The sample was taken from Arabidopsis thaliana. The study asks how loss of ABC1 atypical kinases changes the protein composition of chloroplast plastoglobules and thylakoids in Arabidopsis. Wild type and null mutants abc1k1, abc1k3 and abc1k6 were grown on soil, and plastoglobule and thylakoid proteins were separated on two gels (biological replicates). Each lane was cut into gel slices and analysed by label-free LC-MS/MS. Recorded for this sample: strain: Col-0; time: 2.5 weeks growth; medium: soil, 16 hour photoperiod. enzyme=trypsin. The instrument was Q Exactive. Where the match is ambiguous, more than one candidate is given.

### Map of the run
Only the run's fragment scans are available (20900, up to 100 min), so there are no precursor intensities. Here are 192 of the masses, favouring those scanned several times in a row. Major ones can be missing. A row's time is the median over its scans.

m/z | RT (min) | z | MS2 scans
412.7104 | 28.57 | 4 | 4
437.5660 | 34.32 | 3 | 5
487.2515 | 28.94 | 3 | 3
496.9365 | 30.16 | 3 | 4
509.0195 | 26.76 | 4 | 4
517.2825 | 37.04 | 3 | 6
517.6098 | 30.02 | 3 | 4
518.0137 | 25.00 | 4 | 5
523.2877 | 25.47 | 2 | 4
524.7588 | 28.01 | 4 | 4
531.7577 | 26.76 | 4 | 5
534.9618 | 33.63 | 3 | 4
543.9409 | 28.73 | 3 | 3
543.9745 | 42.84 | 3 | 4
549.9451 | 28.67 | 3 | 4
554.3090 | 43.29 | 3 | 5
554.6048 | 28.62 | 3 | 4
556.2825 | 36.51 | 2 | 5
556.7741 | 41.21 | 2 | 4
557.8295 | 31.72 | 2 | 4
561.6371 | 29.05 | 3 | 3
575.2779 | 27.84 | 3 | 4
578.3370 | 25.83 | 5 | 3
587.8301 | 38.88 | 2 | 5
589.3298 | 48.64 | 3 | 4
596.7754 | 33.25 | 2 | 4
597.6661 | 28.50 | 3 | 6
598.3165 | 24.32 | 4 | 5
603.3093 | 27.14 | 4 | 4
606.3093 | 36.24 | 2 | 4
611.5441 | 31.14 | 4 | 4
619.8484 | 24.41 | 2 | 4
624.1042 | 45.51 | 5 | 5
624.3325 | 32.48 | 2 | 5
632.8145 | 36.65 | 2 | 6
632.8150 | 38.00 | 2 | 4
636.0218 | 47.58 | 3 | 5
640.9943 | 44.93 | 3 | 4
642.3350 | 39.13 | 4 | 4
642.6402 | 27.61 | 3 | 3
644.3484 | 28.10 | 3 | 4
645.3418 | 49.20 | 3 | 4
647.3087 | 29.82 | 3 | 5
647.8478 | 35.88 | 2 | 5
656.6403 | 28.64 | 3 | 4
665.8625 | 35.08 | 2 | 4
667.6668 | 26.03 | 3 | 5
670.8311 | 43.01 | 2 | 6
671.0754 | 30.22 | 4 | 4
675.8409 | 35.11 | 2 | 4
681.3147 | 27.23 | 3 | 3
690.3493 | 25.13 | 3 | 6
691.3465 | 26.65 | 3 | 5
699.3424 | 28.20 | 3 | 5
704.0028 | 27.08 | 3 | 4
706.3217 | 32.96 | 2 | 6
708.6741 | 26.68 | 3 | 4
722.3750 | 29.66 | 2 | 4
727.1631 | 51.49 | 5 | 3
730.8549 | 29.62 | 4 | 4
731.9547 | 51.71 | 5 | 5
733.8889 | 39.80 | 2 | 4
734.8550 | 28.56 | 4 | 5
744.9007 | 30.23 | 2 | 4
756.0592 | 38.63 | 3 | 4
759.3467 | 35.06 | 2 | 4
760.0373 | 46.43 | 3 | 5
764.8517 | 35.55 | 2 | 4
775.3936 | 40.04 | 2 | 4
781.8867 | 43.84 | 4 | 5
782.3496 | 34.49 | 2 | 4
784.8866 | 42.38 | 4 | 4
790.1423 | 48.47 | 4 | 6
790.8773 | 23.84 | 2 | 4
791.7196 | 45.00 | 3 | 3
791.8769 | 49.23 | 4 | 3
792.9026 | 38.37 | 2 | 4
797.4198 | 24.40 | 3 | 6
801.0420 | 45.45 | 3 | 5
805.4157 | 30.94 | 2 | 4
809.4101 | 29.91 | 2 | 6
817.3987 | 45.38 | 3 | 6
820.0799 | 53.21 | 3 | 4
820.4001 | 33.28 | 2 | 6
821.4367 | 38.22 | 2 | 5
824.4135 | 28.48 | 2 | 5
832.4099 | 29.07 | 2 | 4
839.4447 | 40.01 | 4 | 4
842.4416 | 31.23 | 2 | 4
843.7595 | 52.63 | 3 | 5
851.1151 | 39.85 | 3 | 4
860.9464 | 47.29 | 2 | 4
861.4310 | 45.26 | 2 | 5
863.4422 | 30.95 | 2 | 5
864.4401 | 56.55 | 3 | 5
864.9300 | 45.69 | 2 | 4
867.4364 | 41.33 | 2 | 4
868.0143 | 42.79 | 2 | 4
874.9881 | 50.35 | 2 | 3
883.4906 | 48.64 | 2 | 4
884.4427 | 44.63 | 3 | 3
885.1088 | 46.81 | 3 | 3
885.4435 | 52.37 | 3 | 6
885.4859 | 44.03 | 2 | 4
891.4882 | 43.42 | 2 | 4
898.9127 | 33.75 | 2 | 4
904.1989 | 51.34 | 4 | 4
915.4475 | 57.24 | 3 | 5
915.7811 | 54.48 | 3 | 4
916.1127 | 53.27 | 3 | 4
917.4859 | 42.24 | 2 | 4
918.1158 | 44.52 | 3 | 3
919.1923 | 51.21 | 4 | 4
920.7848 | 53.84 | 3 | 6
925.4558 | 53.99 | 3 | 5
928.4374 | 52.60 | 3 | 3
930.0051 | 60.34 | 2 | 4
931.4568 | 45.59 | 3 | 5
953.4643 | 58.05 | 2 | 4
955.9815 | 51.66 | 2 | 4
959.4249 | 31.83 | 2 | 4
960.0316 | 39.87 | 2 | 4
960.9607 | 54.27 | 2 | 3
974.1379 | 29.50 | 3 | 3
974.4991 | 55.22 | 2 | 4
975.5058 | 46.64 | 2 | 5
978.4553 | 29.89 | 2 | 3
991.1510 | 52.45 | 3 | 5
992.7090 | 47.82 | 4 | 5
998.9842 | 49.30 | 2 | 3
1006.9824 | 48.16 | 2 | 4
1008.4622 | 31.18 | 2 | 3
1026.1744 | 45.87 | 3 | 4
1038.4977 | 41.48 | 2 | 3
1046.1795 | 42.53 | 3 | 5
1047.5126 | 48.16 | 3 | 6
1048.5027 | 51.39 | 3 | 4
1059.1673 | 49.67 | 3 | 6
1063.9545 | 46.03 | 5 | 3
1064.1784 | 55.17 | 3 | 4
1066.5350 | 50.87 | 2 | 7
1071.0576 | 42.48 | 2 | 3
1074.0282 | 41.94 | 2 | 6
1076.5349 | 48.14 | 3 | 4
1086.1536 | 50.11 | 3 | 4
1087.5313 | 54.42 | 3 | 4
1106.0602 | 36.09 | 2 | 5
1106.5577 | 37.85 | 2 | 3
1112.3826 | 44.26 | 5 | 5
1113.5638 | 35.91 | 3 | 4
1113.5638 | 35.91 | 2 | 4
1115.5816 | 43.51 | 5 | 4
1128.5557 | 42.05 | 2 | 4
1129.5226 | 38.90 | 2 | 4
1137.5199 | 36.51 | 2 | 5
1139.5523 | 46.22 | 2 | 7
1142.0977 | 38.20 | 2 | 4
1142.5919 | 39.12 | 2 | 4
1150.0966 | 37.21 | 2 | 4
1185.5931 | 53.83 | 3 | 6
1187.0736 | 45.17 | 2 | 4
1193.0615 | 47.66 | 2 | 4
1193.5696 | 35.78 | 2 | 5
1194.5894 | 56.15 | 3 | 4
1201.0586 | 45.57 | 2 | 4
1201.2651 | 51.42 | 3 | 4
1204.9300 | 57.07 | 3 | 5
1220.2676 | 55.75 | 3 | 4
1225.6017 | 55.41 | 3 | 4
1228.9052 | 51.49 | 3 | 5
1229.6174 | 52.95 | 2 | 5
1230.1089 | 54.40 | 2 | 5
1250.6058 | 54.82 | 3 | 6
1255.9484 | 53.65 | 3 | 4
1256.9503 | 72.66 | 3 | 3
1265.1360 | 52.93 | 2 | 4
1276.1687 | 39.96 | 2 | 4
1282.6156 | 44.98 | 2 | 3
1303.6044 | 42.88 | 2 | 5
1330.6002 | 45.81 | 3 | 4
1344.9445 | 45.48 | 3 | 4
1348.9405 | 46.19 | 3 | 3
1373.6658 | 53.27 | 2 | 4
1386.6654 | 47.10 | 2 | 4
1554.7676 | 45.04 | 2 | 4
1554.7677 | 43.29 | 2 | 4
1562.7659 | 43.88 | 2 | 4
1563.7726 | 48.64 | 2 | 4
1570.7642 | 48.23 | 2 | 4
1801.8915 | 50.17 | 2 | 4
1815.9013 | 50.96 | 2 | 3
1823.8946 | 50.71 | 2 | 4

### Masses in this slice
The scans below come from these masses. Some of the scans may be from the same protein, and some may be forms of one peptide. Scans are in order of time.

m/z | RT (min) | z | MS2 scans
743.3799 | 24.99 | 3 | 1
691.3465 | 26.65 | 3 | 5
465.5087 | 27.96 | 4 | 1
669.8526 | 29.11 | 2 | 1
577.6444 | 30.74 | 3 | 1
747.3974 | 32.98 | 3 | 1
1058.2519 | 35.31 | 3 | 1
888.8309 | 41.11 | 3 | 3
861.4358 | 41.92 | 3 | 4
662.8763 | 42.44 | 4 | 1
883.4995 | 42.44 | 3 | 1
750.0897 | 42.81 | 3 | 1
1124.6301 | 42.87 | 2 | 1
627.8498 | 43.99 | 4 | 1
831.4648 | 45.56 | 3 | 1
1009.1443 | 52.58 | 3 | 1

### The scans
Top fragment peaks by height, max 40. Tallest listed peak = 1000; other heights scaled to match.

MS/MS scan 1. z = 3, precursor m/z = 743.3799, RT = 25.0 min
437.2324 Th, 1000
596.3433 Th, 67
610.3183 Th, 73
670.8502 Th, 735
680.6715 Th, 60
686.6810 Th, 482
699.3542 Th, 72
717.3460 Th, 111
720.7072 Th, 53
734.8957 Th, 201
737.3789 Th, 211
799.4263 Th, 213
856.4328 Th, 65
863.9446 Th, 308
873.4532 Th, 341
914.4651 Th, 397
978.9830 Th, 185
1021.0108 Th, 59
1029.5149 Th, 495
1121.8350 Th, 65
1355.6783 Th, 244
Peptide call: AVTETEEKPAALDPSSEAARR - 0.90
From: Clustered mitochondria protein homolog (AT9943_LOCUS13402, A0A7G2EQQ3)
Identified fragments: 873.4532 is y8 | 437.2324 is y8^2 | 670.8502 is y13^2 | 734.8957 is y14^2 | 799.4263 is y15^2 | 863.9446 is y16^2 | 914.4651 is y17^2 | 978.9830 is y18^2 | 1029.5149 is y19^2 | 686.6810 is y19^3 | 1355.6783 is b13 | 856.4328 is y8-17 | 1021.0108 is y19-17^2 | 737.3789 is p-18^3

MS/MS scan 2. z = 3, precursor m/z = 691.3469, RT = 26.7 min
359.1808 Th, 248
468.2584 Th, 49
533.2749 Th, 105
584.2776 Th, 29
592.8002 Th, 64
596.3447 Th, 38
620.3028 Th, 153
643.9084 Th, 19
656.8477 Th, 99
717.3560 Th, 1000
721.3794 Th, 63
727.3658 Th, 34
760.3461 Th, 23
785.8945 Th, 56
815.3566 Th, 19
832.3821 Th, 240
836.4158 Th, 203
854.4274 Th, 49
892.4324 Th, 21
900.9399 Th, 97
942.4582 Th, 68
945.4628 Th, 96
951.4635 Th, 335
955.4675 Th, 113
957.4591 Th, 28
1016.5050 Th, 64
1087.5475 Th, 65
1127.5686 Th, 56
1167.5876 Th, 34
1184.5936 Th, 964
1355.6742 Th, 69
Relative to scan 1, the neutral mass is about 156.10 Da lighter. Shared peaks include that scan's b13. Shifted by that mass, divided by the ion's charge: that scan's y8 to 717.3560 (y7 here), y8^2 to 359.1808 (y7^2 here), y13^2 to 592.8002 (y12^2 here), y14^2 to 656.8477 (y13^2 here), y15^2 to 721.3794 (y14^2 here).
Peptide call: AVTETEEKPAALDPSSEAAR - 0.99
From: Clustered mitochondria protein homolog (AT9943_LOCUS13402, A0A7G2EQQ3)
Identified fragments: 533.2749 is y5 | 620.3028 is y6 | 717.3560 is y7 | 359.1808 is y7^2 | 832.3821 is y8 | 945.4628 is y9 | 1016.5050 is y10 | 1087.5475 is y11 | 1184.5936 is y12 | 592.8002 is y12^2 | 656.8477 is y13^2 | 721.3794 is y14^2 | 785.8945 is y15^2 | 836.4158 is y16^2 | 900.9399 is y17^2 | 951.4635 is y18^2 | 760.3461 is b7 | 1127.5686 is b11 | 1355.6742 is b13 | 815.3566 is y8-17 | 892.4324 is y17-17^2 | 942.4582 is y18-18^2

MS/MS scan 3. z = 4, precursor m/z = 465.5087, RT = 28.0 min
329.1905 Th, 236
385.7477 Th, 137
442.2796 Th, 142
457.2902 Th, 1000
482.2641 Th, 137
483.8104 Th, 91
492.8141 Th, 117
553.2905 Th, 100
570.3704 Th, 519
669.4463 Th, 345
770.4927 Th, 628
Peptide call: EKLEASGC(cam)TLTVLPGRK - 0.90
From: Large ribosomal subunit protein uL15c (RPL15, P25873)
Identified fragments: 457.2902 is y4 | 570.3704 is y5 | 669.4463 is y6 | 770.4927 is y7 | 385.7477 is y7^2 | 492.8141 is y9^2 | 483.8104 is y9-18^2 | 482.2641 is b4-18 | 553.2905 is b5-18

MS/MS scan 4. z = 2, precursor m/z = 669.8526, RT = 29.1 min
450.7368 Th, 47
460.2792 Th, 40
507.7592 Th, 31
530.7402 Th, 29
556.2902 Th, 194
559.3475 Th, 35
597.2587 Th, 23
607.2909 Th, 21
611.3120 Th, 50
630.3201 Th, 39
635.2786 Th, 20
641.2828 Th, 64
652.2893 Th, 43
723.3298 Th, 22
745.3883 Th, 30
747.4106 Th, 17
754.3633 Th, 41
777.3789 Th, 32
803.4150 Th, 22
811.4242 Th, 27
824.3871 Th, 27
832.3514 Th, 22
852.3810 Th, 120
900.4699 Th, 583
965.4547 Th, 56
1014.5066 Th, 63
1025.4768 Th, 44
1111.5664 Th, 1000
Peptide call: VQPNPDEVAEIK - 0.99
From: Isopentenyl-diphosphate Delta-isomerase II, chloroplastic (IPP2, Q42553)
Identified fragments: 460.2792 is y4 | 559.3475 is y5 | 803.4150 is y7 | 900.4699 is y8 | 450.7368 is y8^2 | 1014.5066 is y9 | 507.7592 is y9^2 | 1111.5664 is y10 | 556.2902 is y10^2 | 611.3120 is y11-18^2 | 641.2828 is PDEVAE internal

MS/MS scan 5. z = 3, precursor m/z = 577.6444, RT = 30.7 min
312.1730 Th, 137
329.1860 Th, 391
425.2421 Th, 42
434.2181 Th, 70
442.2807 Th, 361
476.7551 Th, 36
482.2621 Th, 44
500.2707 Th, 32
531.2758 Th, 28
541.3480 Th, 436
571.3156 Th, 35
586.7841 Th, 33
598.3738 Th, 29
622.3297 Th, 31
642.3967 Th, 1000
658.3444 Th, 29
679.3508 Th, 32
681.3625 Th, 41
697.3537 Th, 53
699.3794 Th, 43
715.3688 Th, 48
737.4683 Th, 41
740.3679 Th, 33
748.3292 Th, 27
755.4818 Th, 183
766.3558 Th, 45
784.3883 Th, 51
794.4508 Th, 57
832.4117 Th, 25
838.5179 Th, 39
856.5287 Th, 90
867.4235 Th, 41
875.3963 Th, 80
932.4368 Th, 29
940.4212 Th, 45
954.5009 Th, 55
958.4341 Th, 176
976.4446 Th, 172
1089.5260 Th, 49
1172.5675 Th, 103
Relative to scan 3, this peptide measures about 128.09 Da lighter. Shifted by that mass: that scan's y5 to 442.2807 (y4 here), y6 to 541.3480 (y5 here), y7 to 642.3967 (y6 here).
Peptide call: EKLEASGC(cam)TLTVLPGR - 0.99
From: Large ribosomal subunit protein uL15c (RPL15, P25873)
Identified fragments: 442.2807 is y4 | 541.3480 is y5 | 642.3967 is y6 | 755.4818 is y7 | 856.5287 is y8 | 500.2707 is b4 | 571.3156 is b5 | 658.3444 is b6 | 715.3688 is b7 | 875.3963 is b8 | 976.4446 is b9 | 1089.5260 is b10 | 737.4683 is y7-18 | 838.5179 is y8-18 | 482.2621 is b4-18 | 697.3537 is b7-18 | 958.4341 is b9-18 | 1172.5675 is b11-18 | 586.7841 is b11-18^2

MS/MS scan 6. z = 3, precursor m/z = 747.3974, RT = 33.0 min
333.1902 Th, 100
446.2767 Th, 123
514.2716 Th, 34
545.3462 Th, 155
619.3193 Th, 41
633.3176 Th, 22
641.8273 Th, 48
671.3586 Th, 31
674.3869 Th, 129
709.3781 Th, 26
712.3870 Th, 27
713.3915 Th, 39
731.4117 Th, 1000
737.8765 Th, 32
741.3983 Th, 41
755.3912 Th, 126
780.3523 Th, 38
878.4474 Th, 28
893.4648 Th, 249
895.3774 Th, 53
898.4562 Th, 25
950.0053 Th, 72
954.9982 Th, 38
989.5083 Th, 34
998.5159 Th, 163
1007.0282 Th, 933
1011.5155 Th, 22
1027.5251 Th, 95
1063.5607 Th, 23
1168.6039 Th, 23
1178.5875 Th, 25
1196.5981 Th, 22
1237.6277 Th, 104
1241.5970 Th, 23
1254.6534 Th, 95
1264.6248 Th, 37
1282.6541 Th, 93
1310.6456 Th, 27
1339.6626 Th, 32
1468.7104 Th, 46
Peptide call: no confident match

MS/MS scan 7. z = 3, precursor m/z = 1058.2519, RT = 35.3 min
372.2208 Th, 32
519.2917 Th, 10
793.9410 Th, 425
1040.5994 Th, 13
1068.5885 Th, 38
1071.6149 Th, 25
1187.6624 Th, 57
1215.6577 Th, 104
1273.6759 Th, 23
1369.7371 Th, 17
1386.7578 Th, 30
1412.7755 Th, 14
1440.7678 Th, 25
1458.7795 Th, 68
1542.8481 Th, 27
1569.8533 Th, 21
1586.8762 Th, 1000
Peptide call: SM(ox)KFVFVLFLAVTSVMNIVTVQNVEGKR - 0.15; alternatively SMKFVFVLFLAVTSVM(ox)NIVTVQNVEGKR - 0.15
The fragments leave the site open.
From: Transmembrane protein (At3g03828, B3H4H1), if the peptide is right
Identified fragments (first sequence): 1586.8762 is b14 | 793.9410 is b14^2 | 1569.8533 is b14-17

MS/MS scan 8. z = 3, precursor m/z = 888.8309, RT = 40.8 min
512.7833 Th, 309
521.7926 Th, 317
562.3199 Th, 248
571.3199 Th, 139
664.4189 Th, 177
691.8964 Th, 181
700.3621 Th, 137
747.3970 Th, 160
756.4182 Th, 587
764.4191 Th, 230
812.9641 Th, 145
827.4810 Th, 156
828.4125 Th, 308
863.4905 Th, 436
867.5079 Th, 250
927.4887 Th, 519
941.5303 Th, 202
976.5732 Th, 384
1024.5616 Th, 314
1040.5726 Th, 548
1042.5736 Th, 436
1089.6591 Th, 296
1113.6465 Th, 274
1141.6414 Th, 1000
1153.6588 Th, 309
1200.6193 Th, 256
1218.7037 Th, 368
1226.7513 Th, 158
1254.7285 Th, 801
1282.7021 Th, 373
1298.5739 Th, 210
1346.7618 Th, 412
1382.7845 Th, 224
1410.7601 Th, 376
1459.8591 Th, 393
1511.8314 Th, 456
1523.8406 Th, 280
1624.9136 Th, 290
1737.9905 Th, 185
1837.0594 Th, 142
Peptide call: RPIPSIYNTVLQELIVQQHLM(ox)R - 0.99
From: Protein THYLAKOID FORMATION 1, chloroplastic (THF1, Q9SKT0)
Identified fragments: 700.3621 is y5 | 828.4125 is y6 | 927.4887 is y7 | 1040.5726 is y8 | 1153.6588 is y9 | 1282.7021 is y10 | 1410.7601 is y11 | 1523.8406 is y12 | 664.4189 is b6 | 827.4810 is b7 | 941.5303 is b8 | 1042.5736 is b9 | 521.7926 is b9^2 | 1141.6414 is b10 | 571.3199 is b10^2 | 1254.7285 is b11 | 1382.7845 is b12 | 691.8964 is b12^2 | 1511.8314 is b13 | 756.4182 is b13^2 | 1624.9136 is b14 | 812.9641 is b14^2 | 1737.9905 is b15 | 1837.0594 is b16 | 764.4191 is y6-64 | 863.4905 is y7-64 | 976.5732 is y8-64 | 1089.6591 is y9-64 | 1218.7037 is y10-64 | 1346.7618 is y11-64 | 1024.5616 is b9-18 | 512.7833 is b9-18^2 | 562.3199 is b10-18^2 | 1113.6465 is a10

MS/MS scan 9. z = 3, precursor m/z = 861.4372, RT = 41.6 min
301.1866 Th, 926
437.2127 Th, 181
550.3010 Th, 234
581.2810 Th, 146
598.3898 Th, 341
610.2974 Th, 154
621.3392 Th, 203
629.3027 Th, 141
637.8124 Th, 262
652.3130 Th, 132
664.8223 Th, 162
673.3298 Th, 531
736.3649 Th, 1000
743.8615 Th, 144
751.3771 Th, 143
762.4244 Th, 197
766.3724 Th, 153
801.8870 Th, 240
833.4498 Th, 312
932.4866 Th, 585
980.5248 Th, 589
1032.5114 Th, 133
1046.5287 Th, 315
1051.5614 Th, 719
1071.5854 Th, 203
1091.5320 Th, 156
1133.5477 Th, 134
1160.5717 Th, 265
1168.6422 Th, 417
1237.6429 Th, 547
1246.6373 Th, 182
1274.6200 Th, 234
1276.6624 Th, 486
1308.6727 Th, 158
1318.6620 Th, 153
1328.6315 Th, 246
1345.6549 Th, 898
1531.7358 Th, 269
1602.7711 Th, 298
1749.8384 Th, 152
Peptide call: no confident match

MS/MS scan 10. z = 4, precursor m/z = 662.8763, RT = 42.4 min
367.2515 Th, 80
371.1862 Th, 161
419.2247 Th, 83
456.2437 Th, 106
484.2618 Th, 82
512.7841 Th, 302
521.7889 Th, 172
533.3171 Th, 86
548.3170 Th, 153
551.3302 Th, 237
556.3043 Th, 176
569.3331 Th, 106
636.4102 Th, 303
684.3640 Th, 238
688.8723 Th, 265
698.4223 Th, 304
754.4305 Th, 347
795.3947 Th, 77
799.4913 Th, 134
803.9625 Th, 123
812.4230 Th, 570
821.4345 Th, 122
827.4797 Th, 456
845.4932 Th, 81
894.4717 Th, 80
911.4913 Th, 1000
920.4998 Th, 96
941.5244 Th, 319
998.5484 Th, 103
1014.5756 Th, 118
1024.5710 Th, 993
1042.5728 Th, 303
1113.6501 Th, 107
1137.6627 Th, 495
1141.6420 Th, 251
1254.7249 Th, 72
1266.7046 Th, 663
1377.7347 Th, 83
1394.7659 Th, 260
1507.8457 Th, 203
Compared with scan 8, this peptide measures about 15.99 Da lighter. Recurring here: that scan's b7, b8, b9, b9^2, b10 and b11. Moved by the same mass: scan 8's y5 to 684.3640, y6 to 812.4230, y7 to 911.4913, y8 to 1024.5710, y9 to 1137.6627.
Peptide call: RPIPSIYNTVLQELIVQQHLMR - 0.99
From: Protein THYLAKOID FORMATION 1, chloroplastic (THF1, Q9SKT0)
Identified fragments: 556.3043 is y4 | 684.3640 is y5 | 812.4230 is y6 | 911.4913 is y7 | 1024.5710 is y8 | 1137.6627 is y9 | 569.3331 is y9^2 | 1266.7046 is y10 | 1394.7659 is y11 | 1507.8457 is y12 | 754.4305 is y12^2 | 803.9625 is y13^2 | 551.3302 is b5 | 827.4797 is b7 | 941.5244 is b8 | 1042.5728 is b9 | 521.7889 is b9^2 | 1141.6420 is b10 | 1254.7249 is b11 | 795.3947 is y6-17 | 894.4717 is y7-17 | 1377.7347 is y11-17 | 533.3171 is b5-18 | 799.4913 is a7 | 1014.5756 is a9 | 1113.6501 is a10

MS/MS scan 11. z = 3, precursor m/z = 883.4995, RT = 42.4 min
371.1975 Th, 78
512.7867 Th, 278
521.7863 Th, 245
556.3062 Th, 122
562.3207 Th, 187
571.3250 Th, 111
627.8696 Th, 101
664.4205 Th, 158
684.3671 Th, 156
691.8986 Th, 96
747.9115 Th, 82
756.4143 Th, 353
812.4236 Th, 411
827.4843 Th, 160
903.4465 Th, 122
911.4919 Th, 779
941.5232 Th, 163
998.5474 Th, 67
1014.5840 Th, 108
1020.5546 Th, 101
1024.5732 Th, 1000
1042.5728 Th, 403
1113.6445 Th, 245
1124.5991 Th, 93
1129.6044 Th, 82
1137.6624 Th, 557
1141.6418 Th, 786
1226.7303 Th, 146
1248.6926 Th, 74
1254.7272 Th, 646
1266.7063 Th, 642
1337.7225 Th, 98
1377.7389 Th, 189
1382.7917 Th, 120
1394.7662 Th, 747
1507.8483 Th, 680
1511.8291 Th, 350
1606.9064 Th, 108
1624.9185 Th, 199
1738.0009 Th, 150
The same neutral mass as scan 10, at another charge and at about the same time. Recurring here: that scan's y5, y6, y7, y8, y9, y10, y11 and y12.
Peptide call: RPIPSIYNTVLQELIVQQHLMR - 0.99
From: Protein THYLAKOID FORMATION 1, chloroplastic (THF1, Q9SKT0)
Identified fragments: 556.3062 is y4 | 684.3671 is y5 | 812.4236 is y6 | 911.4919 is y7 | 1024.5732 is y8 | 512.7867 is y8^2 | 1137.6624 is y9 | 1266.7063 is y10 | 1394.7662 is y11 | 1507.8483 is y12 | 1606.9064 is y13 | 664.4205 is b6 | 827.4843 is b7 | 941.5232 is b8 | 1042.5728 is b9 | 521.7863 is b9^2 | 1141.6418 is b10 | 571.3250 is b10^2 | 1254.7272 is b11 | 627.8696 is b11^2 | 1382.7917 is b12 | 691.8986 is b12^2 | 1511.8291 is b13 | 756.4143 is b13^2 | 1624.9185 is b14 | 1738.0009 is b15 | 1248.6926 is y10-18 | 1377.7389 is y11-17 | 562.3207 is b10-18^2 | 747.9115 is b13-17^2 | 1014.5840 is a9 | 1113.6445 is a10 | 1226.7303 is a11 | 371.1975 is LQE internal

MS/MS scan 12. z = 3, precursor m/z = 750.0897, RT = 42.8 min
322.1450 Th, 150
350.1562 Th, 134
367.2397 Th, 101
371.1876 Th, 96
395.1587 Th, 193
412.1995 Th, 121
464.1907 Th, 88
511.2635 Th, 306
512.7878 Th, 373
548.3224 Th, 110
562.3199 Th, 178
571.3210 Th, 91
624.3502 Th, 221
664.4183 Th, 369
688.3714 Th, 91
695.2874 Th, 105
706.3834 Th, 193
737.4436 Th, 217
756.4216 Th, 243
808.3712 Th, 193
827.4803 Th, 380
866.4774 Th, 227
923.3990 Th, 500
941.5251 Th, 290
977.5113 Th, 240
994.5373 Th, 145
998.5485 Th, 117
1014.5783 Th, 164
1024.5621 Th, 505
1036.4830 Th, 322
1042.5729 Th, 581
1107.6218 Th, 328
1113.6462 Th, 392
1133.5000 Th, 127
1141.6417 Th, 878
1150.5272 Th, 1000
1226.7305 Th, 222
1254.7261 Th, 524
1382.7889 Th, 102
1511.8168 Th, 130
Relative to scan 10, this peptide measures about 400.23 Da lighter. The peaks in common include that scan's b7, b8, b9, b10 and b11. Moved by the same mass: that scan's y6 to 412.1995 (y3 here), y7 to 511.2635 (y4 here), y8 to 624.3502 (y5 here), y10 to 866.4774 (y7 here), y11 to 994.5373 (y8 here).
Peptide call: RPIPSIYNTVLQELIVQQH - 0.99
From: Protein THYLAKOID FORMATION 1, chloroplastic (THF1, Q9SKT0)
Identified fragments: 412.1995 is y3 | 511.2635 is y4 | 624.3502 is y5 | 866.4774 is y7 | 994.5373 is y8 | 1107.6218 is y9 | 664.4183 is b6 | 827.4803 is b7 | 941.5251 is b8 | 1042.5729 is b9 | 1141.6417 is b10 | 571.3210 is b10^2 | 1254.7261 is b11 | 1382.7889 is b12 | 1511.8168 is b13 | 756.4216 is b13^2 | 977.5113 is y8-17 | 1024.5621 is b9-18 | 512.7878 is b9-18^2 | 562.3199 is b10-18^2 | 1014.5783 is a9 | 1113.6462 is a10 | 1226.7305 is a11

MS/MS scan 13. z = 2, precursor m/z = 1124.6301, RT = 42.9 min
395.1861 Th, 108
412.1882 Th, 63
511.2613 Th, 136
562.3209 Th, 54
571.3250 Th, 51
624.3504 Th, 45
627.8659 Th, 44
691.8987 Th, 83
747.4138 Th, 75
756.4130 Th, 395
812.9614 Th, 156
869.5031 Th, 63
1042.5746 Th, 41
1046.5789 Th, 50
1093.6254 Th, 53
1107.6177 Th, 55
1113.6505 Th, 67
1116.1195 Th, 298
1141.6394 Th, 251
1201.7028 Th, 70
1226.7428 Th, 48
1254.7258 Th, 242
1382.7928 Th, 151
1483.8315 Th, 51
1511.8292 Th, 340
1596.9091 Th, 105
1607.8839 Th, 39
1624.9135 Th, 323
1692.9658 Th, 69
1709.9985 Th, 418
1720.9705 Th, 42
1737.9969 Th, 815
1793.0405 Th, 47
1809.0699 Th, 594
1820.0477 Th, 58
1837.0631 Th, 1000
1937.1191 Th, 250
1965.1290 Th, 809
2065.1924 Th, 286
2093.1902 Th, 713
The same neutral mass as scan 12, at another charge and at about the same time. The peaks in common include scan 12's b10^2, b11, b12, b13, b13^2, y4, y5 and y9.
Peptide call: RPIPSIYNTVLQELIVQQH - 0.99
From: Protein THYLAKOID FORMATION 1, chloroplastic (THF1, Q9SKT0)
Identified fragments: 511.2613 is y4 | 624.3504 is y5 | 1107.6177 is y9 | 1046.5789 is y18^2 | 1042.5746 is b9 | 1141.6394 is b10 | 571.3250 is b10^2 | 1254.7258 is b11 | 627.8659 is b11^2 | 1382.7928 is b12 | 691.8987 is b12^2 | 1511.8292 is b13 | 756.4130 is b13^2 | 1624.9135 is b14 | 812.9614 is b14^2 | 1737.9969 is b15 | 869.5031 is b15^2 | 1837.0631 is b16 | 1965.1290 is b17 | 2093.1902 is b18 | 562.3209 is b10-18^2 | 747.4138 is b13-18^2 | 1607.8839 is b14-17 | 1720.9705 is b15-17 | 1820.0477 is b16-17 | 1113.6505 is a10 | 1483.8315 is a13 | 1596.9091 is a14 | 1709.9985 is a15 | 1809.0699 is a16 | 1937.1191 is a17 | 2065.1924 is a18 | 1116.1195 is p-17^2

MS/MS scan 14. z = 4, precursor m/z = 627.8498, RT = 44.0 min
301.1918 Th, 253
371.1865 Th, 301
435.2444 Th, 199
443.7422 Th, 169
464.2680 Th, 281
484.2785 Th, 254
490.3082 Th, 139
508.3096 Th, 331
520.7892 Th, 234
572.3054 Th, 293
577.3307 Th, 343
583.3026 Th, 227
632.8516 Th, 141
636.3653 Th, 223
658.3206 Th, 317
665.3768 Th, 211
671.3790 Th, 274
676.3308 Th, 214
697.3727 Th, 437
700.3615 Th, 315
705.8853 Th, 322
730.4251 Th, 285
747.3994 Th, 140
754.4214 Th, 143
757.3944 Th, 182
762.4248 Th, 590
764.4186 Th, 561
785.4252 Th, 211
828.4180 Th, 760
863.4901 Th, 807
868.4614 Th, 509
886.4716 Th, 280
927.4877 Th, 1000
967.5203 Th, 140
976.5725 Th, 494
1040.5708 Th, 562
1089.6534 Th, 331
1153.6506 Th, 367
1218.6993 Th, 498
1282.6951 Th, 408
Compared with scan 8, the neutral mass is about 156.10 Da lighter. Recurring here: scan 8's y5, y6, y7, y8, y9 and y10. Moved by the same mass: scan 8's b6 to 508.3096 (b5 here), b7 to 671.3790 (b6 here), b8 to 785.4252 (b7 here), b9 to 886.4716 (b8 here).
Peptide call: PIPSIYNTVLQELIVQQHLM(ox)R - 0.95
From: Protein THYLAKOID FORMATION 1, chloroplastic (THF1, Q9SKT0)
Identified fragments: 435.2444 is y3 | 572.3054 is y4 | 700.3615 is y5 | 828.4180 is y6 | 927.4877 is y7 | 1040.5708 is y8 | 520.7892 is y8^2 | 1153.6506 is y9 | 577.3307 is y9^2 | 1282.6951 is y10 | 705.8853 is y11^2 | 762.4248 is y12^2 | 508.3096 is b5 | 671.3790 is b6 | 785.4252 is b7 | 886.4716 is b8 | 764.4186 is y6-64 | 863.4901 is y7-64 | 976.5725 is y8-64 | 1089.6534 is y9-64 | 1218.6993 is y10-64 | 632.8516 is y10-18^2 | 697.3727 is y11-17^2 | 730.4251 is y12-64^2 | 490.3082 is b5-18 | 868.4614 is b8-18 | 967.5203 is b9-18 | 484.2785 is LQEL internal | 676.3308 is PSIYNT internal

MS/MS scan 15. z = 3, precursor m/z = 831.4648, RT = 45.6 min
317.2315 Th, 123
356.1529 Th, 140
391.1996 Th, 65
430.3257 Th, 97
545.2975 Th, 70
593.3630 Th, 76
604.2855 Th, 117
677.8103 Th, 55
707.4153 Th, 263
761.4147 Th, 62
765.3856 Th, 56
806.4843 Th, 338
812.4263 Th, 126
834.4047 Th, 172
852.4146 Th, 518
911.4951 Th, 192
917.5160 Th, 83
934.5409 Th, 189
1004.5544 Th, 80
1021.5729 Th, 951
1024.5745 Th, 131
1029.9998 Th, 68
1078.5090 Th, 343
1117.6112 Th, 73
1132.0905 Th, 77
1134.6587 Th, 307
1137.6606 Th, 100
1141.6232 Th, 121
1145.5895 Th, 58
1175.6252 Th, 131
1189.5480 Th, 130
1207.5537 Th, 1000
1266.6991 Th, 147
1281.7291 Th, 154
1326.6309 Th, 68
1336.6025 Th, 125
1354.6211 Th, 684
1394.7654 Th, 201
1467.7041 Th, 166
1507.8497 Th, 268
Relative to scan 14, the neutral mass is about 16.00 Da lighter. Shifted by that mass: that scan's y6 to 812.4263, y7 to 911.4951, y8 to 1024.5745, y9 to 1137.6606, y10 to 1266.6991.
Peptide call: PIPSIYNTVLQELIVQQHLMR - 0.90
From: Protein THYLAKOID FORMATION 1, chloroplastic (THF1, Q9SKT0)
Identified fragments: 812.4263 is y6 | 911.4951 is y7 | 1024.5745 is y8 | 1137.6606 is y9 | 1266.6991 is y10 | 1394.7654 is y11 | 1507.8497 is y12 | 1141.6232 is y19^2 | 761.4147 is y19^3

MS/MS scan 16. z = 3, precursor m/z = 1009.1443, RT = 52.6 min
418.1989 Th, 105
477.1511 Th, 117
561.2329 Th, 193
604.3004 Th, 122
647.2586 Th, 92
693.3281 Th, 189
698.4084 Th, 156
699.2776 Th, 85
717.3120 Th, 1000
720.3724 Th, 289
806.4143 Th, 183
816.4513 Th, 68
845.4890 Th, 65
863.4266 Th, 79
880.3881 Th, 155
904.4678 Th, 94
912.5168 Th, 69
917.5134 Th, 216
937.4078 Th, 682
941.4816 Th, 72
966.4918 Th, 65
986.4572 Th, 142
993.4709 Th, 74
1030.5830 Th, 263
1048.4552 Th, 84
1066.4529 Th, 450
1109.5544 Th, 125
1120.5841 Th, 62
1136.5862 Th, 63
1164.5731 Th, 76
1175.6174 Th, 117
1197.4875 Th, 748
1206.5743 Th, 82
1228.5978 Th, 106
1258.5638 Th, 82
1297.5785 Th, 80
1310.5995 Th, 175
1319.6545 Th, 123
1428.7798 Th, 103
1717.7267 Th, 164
Peptide call: YDPVFALGFVTVYDQLMEGYPSDQDR - 0.90
From: Protein THYLAKOID FORMATION 1, chloroplastic (THF1, Q9SKT0)
Identified fragments: 418.1989 is y3 | 717.3120 is y6 | 880.3881 is y7 | 937.4078 is y8 | 1066.4529 is y9 | 1197.4875 is y10 | 693.3281 is b6 | 806.4143 is b7 | 863.4266 is b8 | 1109.5544 is b10

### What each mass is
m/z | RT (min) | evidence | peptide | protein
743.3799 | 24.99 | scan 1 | AVTETEEKPAALDPSSEAARR | Clustered mitochondria protein homolog (A0A7G2EQQ3)
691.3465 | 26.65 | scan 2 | AVTETEEKPAALDPSSEAAR | Clustered mitochondria protein homolog (A0A7G2EQQ3)
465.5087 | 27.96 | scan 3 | EKLEASGC(cam)TLTVLPGRK | RPL15
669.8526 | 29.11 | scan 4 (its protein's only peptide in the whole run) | VQPNPDEVAEIK | IPP2 (rests on one peptide)
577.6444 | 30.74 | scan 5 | EKLEASGC(cam)TLTVLPGR | RPL15
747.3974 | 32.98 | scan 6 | unlabelled | -
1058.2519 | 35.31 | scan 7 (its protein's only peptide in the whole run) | SM(ox)KFVFVLFLAVTSVMNIVTVQNVEGKR (only a guess) | Transmembrane protein (B3H4H1), if the peptide is right (rests on one peptide)
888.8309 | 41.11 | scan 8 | RPIPSIYNTVLQELIVQQHLM(ox)R | THF1
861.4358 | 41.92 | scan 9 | unlabelled | -
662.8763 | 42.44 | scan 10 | RPIPSIYNTVLQELIVQQHLMR | THF1
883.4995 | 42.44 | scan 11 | RPIPSIYNTVLQELIVQQHLMR | THF1
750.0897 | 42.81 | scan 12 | RPIPSIYNTVLQELIVQQH | THF1
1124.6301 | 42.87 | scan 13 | RPIPSIYNTVLQELIVQQH | THF1
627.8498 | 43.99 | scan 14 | PIPSIYNTVLQELIVQQHLM(ox)R | THF1
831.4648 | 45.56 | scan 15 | PIPSIYNTVLQELIVQQHLMR | THF1
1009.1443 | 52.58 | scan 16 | YDPVFALGFVTVYDQLMEGYPSDQDR | THF1

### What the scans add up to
- Scans 1 and 2: 2 peptides of Clustered mitochondria protein homolog (AT9943_LOCUS13402, A0A7G2EQQ3). These scans cover residues 1438-1458 of its 1634 residues.
- Scans 3 and 5: 2 peptides of Large ribosomal subunit protein uL15c (RPL15, P25873). These scans cover residues 224-240 of its 277 residues.
- Scans 8, 10, 11, 12, 13, 14, 15 and 16: 4 peptides of Protein THYLAKOID FORMATION 1, chloroplastic (THF1, Q9SKT0). These scans cover residues 80-101 and 108-133 of its 300 residues.